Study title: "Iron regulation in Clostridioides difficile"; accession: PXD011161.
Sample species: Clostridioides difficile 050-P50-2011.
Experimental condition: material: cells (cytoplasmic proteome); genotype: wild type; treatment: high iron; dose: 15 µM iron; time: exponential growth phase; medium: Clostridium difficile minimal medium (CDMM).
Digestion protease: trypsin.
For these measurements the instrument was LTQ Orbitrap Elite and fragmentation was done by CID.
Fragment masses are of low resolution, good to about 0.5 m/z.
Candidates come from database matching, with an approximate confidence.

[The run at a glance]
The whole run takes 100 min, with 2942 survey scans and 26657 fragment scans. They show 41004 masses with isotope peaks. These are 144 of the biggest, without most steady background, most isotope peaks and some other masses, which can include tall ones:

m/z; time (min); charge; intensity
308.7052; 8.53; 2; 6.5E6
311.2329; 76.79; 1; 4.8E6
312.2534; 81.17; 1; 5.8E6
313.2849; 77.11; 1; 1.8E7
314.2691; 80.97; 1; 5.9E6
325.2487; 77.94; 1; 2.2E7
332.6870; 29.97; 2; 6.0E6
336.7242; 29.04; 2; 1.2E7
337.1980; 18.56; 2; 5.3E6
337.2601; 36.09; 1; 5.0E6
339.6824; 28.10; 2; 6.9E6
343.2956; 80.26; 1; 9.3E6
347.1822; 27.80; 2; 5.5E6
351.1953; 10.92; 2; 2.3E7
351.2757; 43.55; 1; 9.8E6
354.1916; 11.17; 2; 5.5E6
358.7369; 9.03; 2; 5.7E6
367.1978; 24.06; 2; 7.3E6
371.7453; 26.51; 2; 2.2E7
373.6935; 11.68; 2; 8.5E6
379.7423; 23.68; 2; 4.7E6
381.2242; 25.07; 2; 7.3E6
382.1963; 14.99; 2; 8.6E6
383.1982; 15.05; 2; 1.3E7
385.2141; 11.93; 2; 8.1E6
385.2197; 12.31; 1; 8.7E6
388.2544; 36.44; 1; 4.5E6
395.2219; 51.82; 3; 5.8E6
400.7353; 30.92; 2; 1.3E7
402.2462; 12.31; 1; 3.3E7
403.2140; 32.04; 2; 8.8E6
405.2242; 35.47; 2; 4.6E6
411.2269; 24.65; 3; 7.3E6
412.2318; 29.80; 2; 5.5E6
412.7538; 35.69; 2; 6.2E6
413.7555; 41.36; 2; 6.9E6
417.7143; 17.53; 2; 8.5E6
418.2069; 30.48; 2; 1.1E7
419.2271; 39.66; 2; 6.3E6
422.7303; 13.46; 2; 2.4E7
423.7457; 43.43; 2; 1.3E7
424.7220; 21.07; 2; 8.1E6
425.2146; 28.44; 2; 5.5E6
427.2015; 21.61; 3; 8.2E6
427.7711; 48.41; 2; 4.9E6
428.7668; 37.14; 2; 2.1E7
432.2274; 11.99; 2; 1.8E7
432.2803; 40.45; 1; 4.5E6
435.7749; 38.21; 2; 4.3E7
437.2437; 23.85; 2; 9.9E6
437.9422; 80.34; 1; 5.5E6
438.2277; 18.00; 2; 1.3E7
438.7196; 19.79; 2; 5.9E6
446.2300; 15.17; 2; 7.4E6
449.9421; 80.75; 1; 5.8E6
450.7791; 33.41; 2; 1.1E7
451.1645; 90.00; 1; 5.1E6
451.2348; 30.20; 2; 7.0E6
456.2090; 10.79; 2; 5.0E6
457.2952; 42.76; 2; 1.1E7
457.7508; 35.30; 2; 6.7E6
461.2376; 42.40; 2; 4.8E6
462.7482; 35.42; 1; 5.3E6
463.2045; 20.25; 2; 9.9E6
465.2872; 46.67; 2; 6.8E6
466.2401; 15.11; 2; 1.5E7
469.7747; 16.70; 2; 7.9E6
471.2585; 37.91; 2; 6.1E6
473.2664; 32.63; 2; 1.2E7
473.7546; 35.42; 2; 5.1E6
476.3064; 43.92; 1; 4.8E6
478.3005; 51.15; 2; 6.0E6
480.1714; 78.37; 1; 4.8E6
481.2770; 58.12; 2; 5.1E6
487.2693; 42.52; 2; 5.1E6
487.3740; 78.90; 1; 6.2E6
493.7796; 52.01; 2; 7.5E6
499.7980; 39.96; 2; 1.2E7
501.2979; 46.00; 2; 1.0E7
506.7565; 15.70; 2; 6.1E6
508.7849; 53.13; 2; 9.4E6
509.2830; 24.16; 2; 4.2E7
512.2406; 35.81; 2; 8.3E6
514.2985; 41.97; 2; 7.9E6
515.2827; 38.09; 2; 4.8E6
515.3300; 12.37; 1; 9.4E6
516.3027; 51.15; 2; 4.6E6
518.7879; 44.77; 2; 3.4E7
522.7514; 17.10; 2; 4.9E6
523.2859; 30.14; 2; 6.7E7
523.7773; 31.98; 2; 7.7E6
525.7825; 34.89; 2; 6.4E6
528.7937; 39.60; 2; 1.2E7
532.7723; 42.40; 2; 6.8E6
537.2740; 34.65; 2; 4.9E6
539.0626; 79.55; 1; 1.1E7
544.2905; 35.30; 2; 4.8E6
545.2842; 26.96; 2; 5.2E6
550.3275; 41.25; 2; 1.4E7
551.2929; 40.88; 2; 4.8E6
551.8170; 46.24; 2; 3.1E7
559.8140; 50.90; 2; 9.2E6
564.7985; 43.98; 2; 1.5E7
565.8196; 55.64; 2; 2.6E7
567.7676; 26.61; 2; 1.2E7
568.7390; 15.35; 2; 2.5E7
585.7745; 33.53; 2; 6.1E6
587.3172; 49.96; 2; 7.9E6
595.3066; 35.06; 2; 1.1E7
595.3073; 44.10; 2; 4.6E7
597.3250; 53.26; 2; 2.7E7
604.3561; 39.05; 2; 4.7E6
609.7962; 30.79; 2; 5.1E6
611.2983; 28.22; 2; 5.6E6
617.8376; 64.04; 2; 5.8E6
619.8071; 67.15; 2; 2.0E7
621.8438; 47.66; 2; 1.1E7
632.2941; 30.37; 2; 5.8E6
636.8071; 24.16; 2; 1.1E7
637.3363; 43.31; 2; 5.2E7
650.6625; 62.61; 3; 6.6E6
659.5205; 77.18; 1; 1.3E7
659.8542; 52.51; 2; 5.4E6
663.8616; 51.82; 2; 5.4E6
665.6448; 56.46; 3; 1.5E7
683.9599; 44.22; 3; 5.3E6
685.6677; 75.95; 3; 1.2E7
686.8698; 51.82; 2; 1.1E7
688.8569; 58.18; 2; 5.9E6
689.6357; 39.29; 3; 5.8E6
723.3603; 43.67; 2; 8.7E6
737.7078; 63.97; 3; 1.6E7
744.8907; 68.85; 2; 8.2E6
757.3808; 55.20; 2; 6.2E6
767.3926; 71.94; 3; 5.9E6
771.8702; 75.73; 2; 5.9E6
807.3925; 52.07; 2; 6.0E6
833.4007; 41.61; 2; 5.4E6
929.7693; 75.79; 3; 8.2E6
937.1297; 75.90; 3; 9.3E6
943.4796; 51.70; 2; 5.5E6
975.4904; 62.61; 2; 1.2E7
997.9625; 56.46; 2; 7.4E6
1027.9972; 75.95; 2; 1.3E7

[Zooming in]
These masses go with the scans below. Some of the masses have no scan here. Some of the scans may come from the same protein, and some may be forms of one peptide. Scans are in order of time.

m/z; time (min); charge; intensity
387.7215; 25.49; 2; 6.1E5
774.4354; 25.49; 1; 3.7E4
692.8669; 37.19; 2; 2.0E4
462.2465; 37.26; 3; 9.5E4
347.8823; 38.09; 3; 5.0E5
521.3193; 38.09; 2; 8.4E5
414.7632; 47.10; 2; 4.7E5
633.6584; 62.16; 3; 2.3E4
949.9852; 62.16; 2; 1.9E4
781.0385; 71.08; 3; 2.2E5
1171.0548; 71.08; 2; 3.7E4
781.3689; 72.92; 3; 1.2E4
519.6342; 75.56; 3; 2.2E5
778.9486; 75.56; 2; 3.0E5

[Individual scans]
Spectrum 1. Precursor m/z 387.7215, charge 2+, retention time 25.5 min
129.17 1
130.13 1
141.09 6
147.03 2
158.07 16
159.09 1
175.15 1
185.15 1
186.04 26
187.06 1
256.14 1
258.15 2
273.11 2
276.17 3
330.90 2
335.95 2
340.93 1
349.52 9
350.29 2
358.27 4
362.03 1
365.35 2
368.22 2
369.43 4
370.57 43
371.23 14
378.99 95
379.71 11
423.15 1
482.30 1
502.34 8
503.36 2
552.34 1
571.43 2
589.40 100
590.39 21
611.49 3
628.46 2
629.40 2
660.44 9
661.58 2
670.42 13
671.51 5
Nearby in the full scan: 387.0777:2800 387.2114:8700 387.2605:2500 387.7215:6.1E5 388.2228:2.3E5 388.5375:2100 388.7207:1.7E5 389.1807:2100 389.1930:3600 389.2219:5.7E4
Proposed peptide: NASLLEK
Confidence: confident, 99%
Competing matches: nothing close
Ions assigned: 147.03 y1 +K | 276.17 y2 +E | 502.34 y4 +LL | 589.40 y5 +S | 660.44 y6 +A | 330.90 y6++ | 186.04 b2 +NA | 273.11 b3 +S | 371.23 y3-H2O | 368.22 b4-H2O | 158.07 a2 | 358.27 a4 | 378.99 prec-H2O++ | 379.71 prec-NH3++ | 503.36 y4 M+1 | 590.39 y5 M+1 | 661.58 y6 M+1

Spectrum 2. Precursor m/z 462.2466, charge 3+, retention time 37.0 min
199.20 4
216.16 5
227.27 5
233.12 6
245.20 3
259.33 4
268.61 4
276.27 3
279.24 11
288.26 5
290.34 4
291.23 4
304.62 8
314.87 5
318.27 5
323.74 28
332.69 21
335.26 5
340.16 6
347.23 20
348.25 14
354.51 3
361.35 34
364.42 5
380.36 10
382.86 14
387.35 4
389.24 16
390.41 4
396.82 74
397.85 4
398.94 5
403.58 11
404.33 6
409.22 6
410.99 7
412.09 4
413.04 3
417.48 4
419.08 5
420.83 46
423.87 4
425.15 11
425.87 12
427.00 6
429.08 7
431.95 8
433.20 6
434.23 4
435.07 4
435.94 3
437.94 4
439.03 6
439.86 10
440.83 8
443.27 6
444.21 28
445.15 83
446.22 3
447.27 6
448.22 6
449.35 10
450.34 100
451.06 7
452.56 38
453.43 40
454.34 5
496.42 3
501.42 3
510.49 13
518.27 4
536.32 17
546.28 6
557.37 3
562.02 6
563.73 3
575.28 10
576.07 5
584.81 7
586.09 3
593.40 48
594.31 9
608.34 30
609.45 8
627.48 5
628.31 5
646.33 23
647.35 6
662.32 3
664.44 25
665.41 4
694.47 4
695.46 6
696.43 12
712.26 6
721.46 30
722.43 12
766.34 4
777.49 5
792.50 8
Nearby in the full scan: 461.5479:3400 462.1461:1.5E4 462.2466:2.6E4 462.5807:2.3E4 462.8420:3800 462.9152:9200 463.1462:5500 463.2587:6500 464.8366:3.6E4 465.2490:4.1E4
Proposed peptide: M(+15.99)PHLLIAGSTGSGK
Confidence: confident, 98%
Competing matches: nothing close
Ions assigned: 348.25 y4 | 449.35 y5 +T | 536.32 y6 +S | 593.40 y7 +G | 664.44 y8 +A | 332.69 y8++ | 777.49 y9 +I | 389.24 y9++ | 245.20 b2 +M(+15.99)P | 608.34 b5 +HLL | 304.62 b5++ | 721.46 b6 +I | 361.35 b6++ | 792.50 b7 +A | 396.82 b7++ | 425.15 b8++ +G | 646.33 y8-H2O | 323.74 y8-H2O++ | 380.36 y9-H2O++ | 510.49 b10-H2O++ | 594.31 y7 M+1 | 609.45 b5 M+1 | 665.41 y8 M+1 | 722.43 b6 M+1

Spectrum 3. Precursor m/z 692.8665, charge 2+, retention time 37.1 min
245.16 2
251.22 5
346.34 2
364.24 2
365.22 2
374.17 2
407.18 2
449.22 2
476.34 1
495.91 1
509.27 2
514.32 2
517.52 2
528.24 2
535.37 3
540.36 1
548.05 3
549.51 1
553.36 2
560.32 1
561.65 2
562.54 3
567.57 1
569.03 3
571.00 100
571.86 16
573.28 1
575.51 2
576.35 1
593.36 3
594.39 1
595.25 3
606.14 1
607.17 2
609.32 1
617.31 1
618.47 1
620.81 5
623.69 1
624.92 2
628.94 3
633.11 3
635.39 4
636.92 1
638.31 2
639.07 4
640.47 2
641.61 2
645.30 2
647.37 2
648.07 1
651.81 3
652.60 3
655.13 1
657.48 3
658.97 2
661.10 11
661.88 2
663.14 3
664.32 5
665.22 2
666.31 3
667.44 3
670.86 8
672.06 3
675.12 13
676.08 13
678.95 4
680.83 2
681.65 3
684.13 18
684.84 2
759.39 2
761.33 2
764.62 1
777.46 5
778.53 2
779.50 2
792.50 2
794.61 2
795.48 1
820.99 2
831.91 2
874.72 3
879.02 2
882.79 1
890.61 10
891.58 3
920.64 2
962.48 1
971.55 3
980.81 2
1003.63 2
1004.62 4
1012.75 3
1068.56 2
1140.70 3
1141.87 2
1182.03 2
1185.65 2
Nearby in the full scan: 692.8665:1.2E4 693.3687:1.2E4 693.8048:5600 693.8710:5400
Same neutral mass as scan 2, in a different charge state and at about the same time. The peaks in common include that scan's y7, y8 and y9.
Proposed peptide: M(+15.99)PHLLIAGSTGSGK
Confidence: confident, 99%
Competing matches: nothing close
Ions assigned: 593.36 y7 | 664.32 y8 +A | 777.46 y9 +I | 890.61 y10 +L | 1140.70 y12 +HL | 571.00 y12++ | 647.37 y8-NH3 | 684.13 prec-H2O++ | 594.39 y7 M+1 | 665.22 y8 M+1 | 778.53 y9 M+1 | 891.58 y10 M+1 | 1141.87 y12 M+1

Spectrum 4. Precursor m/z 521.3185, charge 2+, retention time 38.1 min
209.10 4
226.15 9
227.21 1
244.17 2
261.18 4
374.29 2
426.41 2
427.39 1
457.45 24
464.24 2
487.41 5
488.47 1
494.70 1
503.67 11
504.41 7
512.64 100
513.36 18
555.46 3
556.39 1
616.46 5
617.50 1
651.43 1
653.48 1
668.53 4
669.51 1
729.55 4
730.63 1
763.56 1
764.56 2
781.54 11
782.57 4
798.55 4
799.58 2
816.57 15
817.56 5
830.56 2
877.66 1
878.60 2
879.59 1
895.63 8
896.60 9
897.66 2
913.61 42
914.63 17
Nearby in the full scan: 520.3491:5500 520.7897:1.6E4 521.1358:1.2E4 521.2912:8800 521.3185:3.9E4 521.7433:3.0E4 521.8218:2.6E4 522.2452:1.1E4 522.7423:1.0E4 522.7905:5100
Proposed peptide: KPSIELLNK
Confidence: confident, 99%
Competing matches: nothing close
Ions assigned: 261.18 y2 +NK | 374.29 y3 +L | 487.41 y4 +L | 616.46 y5 +E | 729.55 y6 +I | 816.57 y7 +S | 913.61 y8 +P | 457.45 y8++ | 226.15 b2 +KP | 555.46 b5 +SIE | 668.53 b6 +L | 781.54 b7 +L | 798.55 y7-H2O | 896.60 y8-NH3 | 209.10 b2-NH3 | 878.60 b8-NH3 | 512.64 prec-H2O++ | 488.47 y4 M+1 | 556.39 b5 M+1 | 617.50 y5 M+1 | 669.51 b6 M+1 | 730.63 y6 M+1 | 782.57 b7 M+1 | 817.56 y7 M+1 | 879.59 b8-NH3 M+1 | 897.66 y8-NH3 M+1 | 914.63 y8 M+1

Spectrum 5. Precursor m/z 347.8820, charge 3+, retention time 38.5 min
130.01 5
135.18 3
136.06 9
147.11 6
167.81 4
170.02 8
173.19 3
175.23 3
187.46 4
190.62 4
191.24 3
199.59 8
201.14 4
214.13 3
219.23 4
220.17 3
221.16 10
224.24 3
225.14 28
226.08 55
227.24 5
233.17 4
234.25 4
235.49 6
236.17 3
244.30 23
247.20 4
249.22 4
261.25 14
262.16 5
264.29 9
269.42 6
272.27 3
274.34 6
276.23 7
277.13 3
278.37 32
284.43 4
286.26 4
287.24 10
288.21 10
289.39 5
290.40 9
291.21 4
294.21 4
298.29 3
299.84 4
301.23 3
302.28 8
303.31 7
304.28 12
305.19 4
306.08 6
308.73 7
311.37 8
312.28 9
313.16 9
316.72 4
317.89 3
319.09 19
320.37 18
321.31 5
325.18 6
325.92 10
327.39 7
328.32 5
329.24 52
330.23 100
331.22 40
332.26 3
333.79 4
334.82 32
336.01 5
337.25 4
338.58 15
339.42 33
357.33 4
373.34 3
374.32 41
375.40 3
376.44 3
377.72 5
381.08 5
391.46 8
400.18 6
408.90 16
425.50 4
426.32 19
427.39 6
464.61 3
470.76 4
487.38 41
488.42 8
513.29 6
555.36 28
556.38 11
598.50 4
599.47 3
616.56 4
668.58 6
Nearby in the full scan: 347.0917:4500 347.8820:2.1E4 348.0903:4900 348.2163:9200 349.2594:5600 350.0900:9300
Same neutral mass as scan 4, in a different charge state and at about the same time. Recurring here: that scan's b2, b5, y2, y3 and y4.
Proposed peptide: KPSIELLNK
Confidence: confident, 98%
Competing matches: nothing close
Ions assigned: 147.11 y1 +K | 261.25 y2 +N | 374.32 y3 +L | 487.38 y4 +L | 244.30 y4++ | 408.90 y7++ +SIE | 226.08 b2 +KP | 313.16 b3 +S | 426.32 b4 +I | 555.36 b5 +E | 278.37 b5++ | 334.82 b6++ +L | 325.92 b6-H2O++ | 375.40 y3 M+1 | 427.39 b4 M+1 | 488.42 y4 M+1 | 556.38 b5 M+1

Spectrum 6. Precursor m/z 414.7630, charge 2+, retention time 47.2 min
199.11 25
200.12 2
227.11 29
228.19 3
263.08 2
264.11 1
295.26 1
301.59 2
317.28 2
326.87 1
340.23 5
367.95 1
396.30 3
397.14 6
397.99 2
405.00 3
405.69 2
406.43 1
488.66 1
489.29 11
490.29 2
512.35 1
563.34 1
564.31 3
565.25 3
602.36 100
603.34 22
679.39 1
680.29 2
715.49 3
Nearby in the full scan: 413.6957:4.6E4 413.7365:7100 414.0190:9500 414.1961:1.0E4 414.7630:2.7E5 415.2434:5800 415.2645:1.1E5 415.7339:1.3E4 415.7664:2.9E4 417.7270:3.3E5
Proposed peptide: IIIGDIGK
Confidence: confident, 98%
Competing matches: nothing close
Ions assigned: 489.29 y5 | 602.36 y6 +I | 715.49 y7 +I | 227.11 b2 +II | 340.23 b3 +I | 397.14 b4 +G | 199.11 a2 | 397.99 b4 M+1 | 490.29 y5 M+1 | 603.34 y6 M+1

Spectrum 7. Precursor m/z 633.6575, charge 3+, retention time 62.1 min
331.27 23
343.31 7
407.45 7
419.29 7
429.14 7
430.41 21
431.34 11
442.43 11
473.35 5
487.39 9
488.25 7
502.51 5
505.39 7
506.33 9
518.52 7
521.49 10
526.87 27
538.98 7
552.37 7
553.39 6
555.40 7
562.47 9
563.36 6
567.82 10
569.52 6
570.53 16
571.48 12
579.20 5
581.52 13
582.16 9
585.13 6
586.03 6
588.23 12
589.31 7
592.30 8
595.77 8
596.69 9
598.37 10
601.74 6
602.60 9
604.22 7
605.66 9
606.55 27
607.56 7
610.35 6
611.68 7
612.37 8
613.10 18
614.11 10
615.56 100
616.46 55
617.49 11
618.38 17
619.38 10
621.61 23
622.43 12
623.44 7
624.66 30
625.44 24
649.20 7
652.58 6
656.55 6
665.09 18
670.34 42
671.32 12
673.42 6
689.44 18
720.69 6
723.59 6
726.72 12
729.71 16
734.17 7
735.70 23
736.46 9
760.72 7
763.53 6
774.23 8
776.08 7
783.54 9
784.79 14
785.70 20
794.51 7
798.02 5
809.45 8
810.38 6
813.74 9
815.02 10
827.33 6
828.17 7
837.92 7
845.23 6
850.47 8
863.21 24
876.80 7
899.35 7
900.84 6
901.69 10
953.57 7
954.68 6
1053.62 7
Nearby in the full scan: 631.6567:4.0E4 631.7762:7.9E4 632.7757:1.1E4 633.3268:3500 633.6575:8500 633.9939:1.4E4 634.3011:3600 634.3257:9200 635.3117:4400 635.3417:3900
Proposed peptide: SAIGIEVPNEEAQMVGVR
Confidence: fairly confident, 90%
Competing matches: nothing close
Ions assigned: 331.27 y3 +GVR | 430.41 y4 +V | 689.44 y6 +QM | 615.56 y11++ | 665.09 y12++ +V | 729.71 y13++ +E | 442.43 b5 | 570.53 b11++ | 735.70 b14++ +AQM | 813.74 b16++ +VG | 863.21 b17++ +V

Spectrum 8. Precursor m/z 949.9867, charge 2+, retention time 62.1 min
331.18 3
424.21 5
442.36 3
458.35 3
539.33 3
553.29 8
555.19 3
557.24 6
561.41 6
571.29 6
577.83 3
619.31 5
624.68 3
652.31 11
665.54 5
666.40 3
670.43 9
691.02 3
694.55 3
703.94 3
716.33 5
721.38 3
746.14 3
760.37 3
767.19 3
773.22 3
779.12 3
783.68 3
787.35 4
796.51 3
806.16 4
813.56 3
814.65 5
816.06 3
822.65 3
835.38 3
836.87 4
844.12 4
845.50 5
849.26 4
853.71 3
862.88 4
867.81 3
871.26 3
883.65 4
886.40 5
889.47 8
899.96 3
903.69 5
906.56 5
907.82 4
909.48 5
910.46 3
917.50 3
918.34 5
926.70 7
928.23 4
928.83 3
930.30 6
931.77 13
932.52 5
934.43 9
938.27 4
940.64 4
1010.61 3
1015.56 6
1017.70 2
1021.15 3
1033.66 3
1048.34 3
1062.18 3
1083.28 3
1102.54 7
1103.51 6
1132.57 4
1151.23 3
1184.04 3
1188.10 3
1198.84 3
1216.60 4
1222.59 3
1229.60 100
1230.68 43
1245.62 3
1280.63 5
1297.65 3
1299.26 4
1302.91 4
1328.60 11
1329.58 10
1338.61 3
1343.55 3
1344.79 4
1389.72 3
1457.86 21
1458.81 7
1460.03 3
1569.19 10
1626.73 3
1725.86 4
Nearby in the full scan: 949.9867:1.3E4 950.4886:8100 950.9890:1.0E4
Proposed peptide: SAIGIEVPNEEAQMVGVR
Confidence: confident, 99%
Competing matches: nothing close
Ions assigned: 331.18 y3 +GVR | 561.41 y5 +MV | 760.37 y7 +AQ | 889.47 y8 +E | 1132.57 y10 +NE | 1229.60 y11 +P | 1328.60 y12 +V | 1457.86 y13 +E | 442.36 b5 | 571.29 b6 +E | 670.43 b7 +V | 1010.61 b10 +PNE | 1338.61 b13 +EAQ | 424.21 b5-H2O | 553.29 b6-H2O | 652.31 b7-H2O | 1230.68 y11 M+1 | 1329.58 y12 M+1 | 1458.81 y13 M+1

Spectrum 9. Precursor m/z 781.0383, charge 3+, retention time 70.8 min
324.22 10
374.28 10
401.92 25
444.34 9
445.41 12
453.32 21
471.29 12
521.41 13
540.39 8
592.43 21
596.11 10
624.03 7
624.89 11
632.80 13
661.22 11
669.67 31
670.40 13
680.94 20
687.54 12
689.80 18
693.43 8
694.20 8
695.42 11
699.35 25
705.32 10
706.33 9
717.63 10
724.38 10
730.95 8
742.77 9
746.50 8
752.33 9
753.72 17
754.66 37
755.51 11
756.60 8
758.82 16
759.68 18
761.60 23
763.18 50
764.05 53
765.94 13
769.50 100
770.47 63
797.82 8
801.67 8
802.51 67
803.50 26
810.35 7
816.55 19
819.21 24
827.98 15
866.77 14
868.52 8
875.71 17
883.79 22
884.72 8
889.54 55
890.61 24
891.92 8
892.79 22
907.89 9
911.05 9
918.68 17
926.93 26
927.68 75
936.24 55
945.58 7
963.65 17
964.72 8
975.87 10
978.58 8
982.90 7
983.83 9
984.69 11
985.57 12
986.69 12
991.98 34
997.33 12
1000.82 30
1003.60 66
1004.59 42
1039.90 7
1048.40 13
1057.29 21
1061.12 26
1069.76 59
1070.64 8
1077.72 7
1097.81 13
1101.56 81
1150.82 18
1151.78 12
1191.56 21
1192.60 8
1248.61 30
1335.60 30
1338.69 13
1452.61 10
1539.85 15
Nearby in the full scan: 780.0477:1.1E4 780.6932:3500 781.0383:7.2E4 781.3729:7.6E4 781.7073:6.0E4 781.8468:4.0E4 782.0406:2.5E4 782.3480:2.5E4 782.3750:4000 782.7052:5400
Proposed peptide: EVLESEEFNNFNSPLAM(+15.99)GLGK
Confidence: confident, 99%
Competing matches: nothing close
Ions assigned: 374.28 y4 | 521.41 y5 +M(+15.99) | 592.43 y6 +A | 705.32 y7 +L | 802.51 y8 +P | 401.92 y8++ | 889.54 y9 +S | 445.41 y9++ | 1003.60 y10 +N | 1150.82 y11 +F | 632.80 y12++ +N | 689.80 y13++ +N | 763.18 y14++ +F | 827.98 y15++ +E | 892.79 y16++ +E | 936.24 y17++ +S | 1000.82 y18++ +E | 1057.29 y19++ +L | 471.29 b4 | 816.55 b7 +SEE | 963.65 b8 +F | 1077.72 b9 +N | 1191.56 b10 +N | 1338.69 b11 +F | 669.67 b11++ | 1452.61 b12 +N | 1539.85 b13 +S | 875.71 b15++ +PL | 911.05 b16++ +A | 984.69 b17++ +M(+15.99) | 1069.76 b19++ +GL | 624.03 y12-H2O++ | 324.22 b3-H2O | 453.32 b4-H2O | 540.39 b5-H2O | 945.58 b8-H2O | 761.60 b13-H2O++ | 687.54 b6 or y7-H2O | 819.21 b14++ or y15-H2O++ | 803.50 y8 M+1 | 890.61 y9 M+1 | 964.72 b8 M+1 | 1004.59 y10 M+1 | 1151.78 y11 M+1 | 1192.60 b10 M+1

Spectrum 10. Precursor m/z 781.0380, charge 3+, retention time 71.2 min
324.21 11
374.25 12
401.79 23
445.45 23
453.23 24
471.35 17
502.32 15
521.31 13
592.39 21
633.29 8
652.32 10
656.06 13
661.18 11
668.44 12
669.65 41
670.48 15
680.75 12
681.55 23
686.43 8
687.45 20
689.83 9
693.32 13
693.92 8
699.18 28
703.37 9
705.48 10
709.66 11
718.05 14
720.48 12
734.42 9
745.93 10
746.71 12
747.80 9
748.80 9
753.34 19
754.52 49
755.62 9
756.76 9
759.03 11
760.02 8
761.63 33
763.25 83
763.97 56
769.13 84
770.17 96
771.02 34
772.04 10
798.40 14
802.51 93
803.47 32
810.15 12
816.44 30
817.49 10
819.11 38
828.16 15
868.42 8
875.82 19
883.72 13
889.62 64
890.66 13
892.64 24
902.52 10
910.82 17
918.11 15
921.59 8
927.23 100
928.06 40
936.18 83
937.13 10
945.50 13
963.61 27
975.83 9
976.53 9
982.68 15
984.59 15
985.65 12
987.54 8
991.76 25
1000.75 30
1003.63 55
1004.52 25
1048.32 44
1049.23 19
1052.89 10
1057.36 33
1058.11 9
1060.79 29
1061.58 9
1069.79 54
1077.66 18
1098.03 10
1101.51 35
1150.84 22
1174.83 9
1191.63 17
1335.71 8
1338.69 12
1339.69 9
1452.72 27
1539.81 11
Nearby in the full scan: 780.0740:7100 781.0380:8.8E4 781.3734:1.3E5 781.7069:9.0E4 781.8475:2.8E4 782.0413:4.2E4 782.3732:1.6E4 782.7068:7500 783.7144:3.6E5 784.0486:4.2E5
Same precursor as scan 9 and at about the same time. Recurring here: that scan's y9++, y10, y14++, y15++, y16++, y17++, y18++ and y19++.
Proposed peptide: EVLESEEFNNFNSPLAM(+15.99)GLGK
Confidence: confident, 99%
Competing matches: nothing close
Ions assigned: 374.25 y4 | 521.31 y5 +M(+15.99) | 592.39 y6 +A | 705.48 y7 +L | 802.51 y8 +P | 401.79 y8++ | 889.62 y9 +S | 445.45 y9++ | 1003.63 y10 +N | 502.32 y10++ | 763.25 y14++ | 828.16 y15++ +E | 892.64 y16++ +E | 936.18 y17++ +S | 1000.75 y18++ +E | 1057.36 y19++ +L | 471.35 b4 | 687.45 b6 +SE | 816.44 b7 +E | 963.61 b8 +F | 1077.66 b9 +N | 1191.63 b10 +N | 1338.69 b11 +F | 669.65 b11++ | 1452.72 b12 +N | 1539.81 b13 +S | 819.11 b14++ +P | 984.59 b17++ +LAM(+15.99) | 1069.79 b19++ +GL | 798.40 b7-H2O | 945.50 b8-H2O | 718.05 b12-H2O++ | 761.63 b13-H2O++ | 803.47 y8 M+1 | 817.49 b7 M+1 | 890.66 y9 M+1 | 1004.52 y10 M+1 | 1339.69 b11 M+1

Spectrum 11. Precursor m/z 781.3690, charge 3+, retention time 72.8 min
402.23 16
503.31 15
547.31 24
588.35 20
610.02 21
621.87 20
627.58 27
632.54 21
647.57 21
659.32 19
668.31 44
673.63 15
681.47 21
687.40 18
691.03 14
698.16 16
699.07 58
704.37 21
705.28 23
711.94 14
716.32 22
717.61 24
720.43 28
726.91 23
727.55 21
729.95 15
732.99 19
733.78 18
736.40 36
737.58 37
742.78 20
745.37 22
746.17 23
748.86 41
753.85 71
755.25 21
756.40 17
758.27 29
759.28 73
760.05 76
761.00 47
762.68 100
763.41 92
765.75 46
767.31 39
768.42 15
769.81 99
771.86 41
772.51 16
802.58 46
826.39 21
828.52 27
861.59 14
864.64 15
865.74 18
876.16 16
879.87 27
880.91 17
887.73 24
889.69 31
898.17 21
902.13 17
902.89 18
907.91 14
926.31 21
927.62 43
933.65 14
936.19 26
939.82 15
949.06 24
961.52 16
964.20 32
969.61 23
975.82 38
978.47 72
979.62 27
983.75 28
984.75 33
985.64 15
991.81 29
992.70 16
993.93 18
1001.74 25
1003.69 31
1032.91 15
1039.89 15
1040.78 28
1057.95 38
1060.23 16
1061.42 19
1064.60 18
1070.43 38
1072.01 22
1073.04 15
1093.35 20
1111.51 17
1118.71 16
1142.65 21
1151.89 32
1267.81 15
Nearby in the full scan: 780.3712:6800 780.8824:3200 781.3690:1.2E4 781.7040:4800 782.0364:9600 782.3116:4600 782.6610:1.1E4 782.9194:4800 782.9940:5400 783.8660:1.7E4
Proposed peptide: EVLESEEFN(+0.98)NFNSPLAM(+15.99)GLGK
Confidence: doubtful, 20%
Competing matches: EVLESEEFNN(+0.98)FNSPLAM(+15.99)GLGK - doubtful, 10%; anything else - leaning, 70%
Too few site-determining ions to place the modification firmly.
Ions assigned (top candidate): 705.28 y7 | 802.58 y8 +P | 889.69 y9 +S | 1003.69 y10 +N | 828.52 y15++ | 1057.95 y19++ | 727.55 b12++ | 876.16 b15++ +SPL | 984.75 b17++ +AM(+15.99) | 1070.43 b19++ +GL | 503.31 y5-H2O | 687.40 b6 or y7-H2O

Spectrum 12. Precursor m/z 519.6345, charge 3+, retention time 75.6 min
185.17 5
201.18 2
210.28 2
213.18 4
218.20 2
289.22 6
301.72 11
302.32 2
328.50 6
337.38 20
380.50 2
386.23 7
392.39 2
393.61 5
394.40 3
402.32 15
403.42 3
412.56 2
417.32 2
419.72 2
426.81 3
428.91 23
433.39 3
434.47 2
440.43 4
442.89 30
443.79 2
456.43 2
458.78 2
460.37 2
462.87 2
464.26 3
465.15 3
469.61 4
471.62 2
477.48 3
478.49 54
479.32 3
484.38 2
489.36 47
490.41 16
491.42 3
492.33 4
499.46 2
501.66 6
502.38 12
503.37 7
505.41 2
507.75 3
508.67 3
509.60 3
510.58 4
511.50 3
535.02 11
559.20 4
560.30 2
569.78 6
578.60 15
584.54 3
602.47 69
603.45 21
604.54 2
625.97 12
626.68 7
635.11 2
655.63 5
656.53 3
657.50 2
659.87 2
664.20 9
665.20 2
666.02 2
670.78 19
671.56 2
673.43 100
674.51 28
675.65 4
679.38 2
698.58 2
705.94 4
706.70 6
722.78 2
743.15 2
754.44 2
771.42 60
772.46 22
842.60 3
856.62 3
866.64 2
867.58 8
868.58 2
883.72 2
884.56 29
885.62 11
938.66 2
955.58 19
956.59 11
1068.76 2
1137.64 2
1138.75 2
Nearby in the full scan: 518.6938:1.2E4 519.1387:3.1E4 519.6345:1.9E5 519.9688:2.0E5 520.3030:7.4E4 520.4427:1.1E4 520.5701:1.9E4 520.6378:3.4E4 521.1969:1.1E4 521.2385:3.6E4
Proposed peptide: IVNLTDDIALSLAAK
Confidence: confident, 99%
Competing matches: nothing close
Ions assigned: 218.20 y2 +AK | 289.22 y3 +A | 402.32 y4 +L | 489.36 y5 +S | 602.47 y6 +L | 301.72 y6++ | 673.43 y7 +A | 337.38 y7++ | 213.18 b2 +IV | 440.43 b4 +NL | 771.42 b7 +TDD | 386.23 b7++ | 884.56 b8 +I | 442.89 b8++ | 955.58 b9 +A | 478.49 b9++ | 535.02 b10++ +L | 578.60 b11++ +S | 670.78 b13++ +LA | 705.94 b14++ +A | 754.44 b7-NH3 | 625.97 b12-H2O++ | 185.17 a2 | 403.42 y4 M+1 | 490.41 y5 M+1 | 603.45 y6 M+1 | 674.51 y7 M+1 | 772.46 b7 M+1 | 885.62 b8 M+1 | 956.59 b9 M+1

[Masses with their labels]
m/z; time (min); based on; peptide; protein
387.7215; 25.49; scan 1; NASLLEK; DNA translocase FtsK (A0A9P3U0Q1)
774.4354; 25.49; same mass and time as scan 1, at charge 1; NASLLEK; DNA translocase FtsK (A0A9P3U0Q1)
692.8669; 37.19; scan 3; M(+15.99)PHLLIAGSTGSGK; DNA translocase FtsK (A0A9P3U0Q1)
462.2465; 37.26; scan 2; M(+15.99)PHLLIAGSTGSGK; DNA translocase FtsK (A0A9P3U0Q1)
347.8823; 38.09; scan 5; KPSIELLNK; DNA translocase FtsK (A0A9P3U0Q1)
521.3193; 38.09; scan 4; KPSIELLNK; DNA translocase FtsK (A0A9P3U0Q1)
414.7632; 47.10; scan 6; IIIGDIGK; DNA translocase FtsK (A0A9P3U0Q1)
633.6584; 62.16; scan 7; SAIGIEVPNEEAQMVGVR; DNA translocase FtsK (A0A9P3U0Q1)
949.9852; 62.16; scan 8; SAIGIEVPNEEAQMVGVR; DNA translocase FtsK (A0A9P3U0Q1)
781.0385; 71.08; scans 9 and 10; EVLESEEFNNFNSPLAM(+15.99)GLGK; DNA translocase FtsK (A0A9P3U0Q1)
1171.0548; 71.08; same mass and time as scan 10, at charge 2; EVLESEEFNNFNSPLAM(+15.99)GLGK; DNA translocase FtsK (A0A9P3U0Q1)
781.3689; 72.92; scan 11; EVLESEEFN(+0.98)NFNSPLAM(+15.99)GLGK (only a guess); DNA translocase FtsK (A0A9P3U0Q1), if the peptide is right
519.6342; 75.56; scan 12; IVNLTDDIALSLAAK; DNA translocase FtsK (A0A9P3U0Q1)
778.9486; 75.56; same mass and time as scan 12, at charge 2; IVNLTDDIALSLAAK; DNA translocase FtsK (A0A9P3U0Q1)

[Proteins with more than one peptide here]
- Scans 1, 2, 3, 4, 5, 6, 7, 8, 9, 10 and 12: 7 peptides of DNA translocase FtsK (KRQ00_000517, A0A9P3U0Q1). These scans cover residues 338-346, 362-368, 404-418, 430-468 and 474-495 of its 804 residues. Scan 11 may belong here too.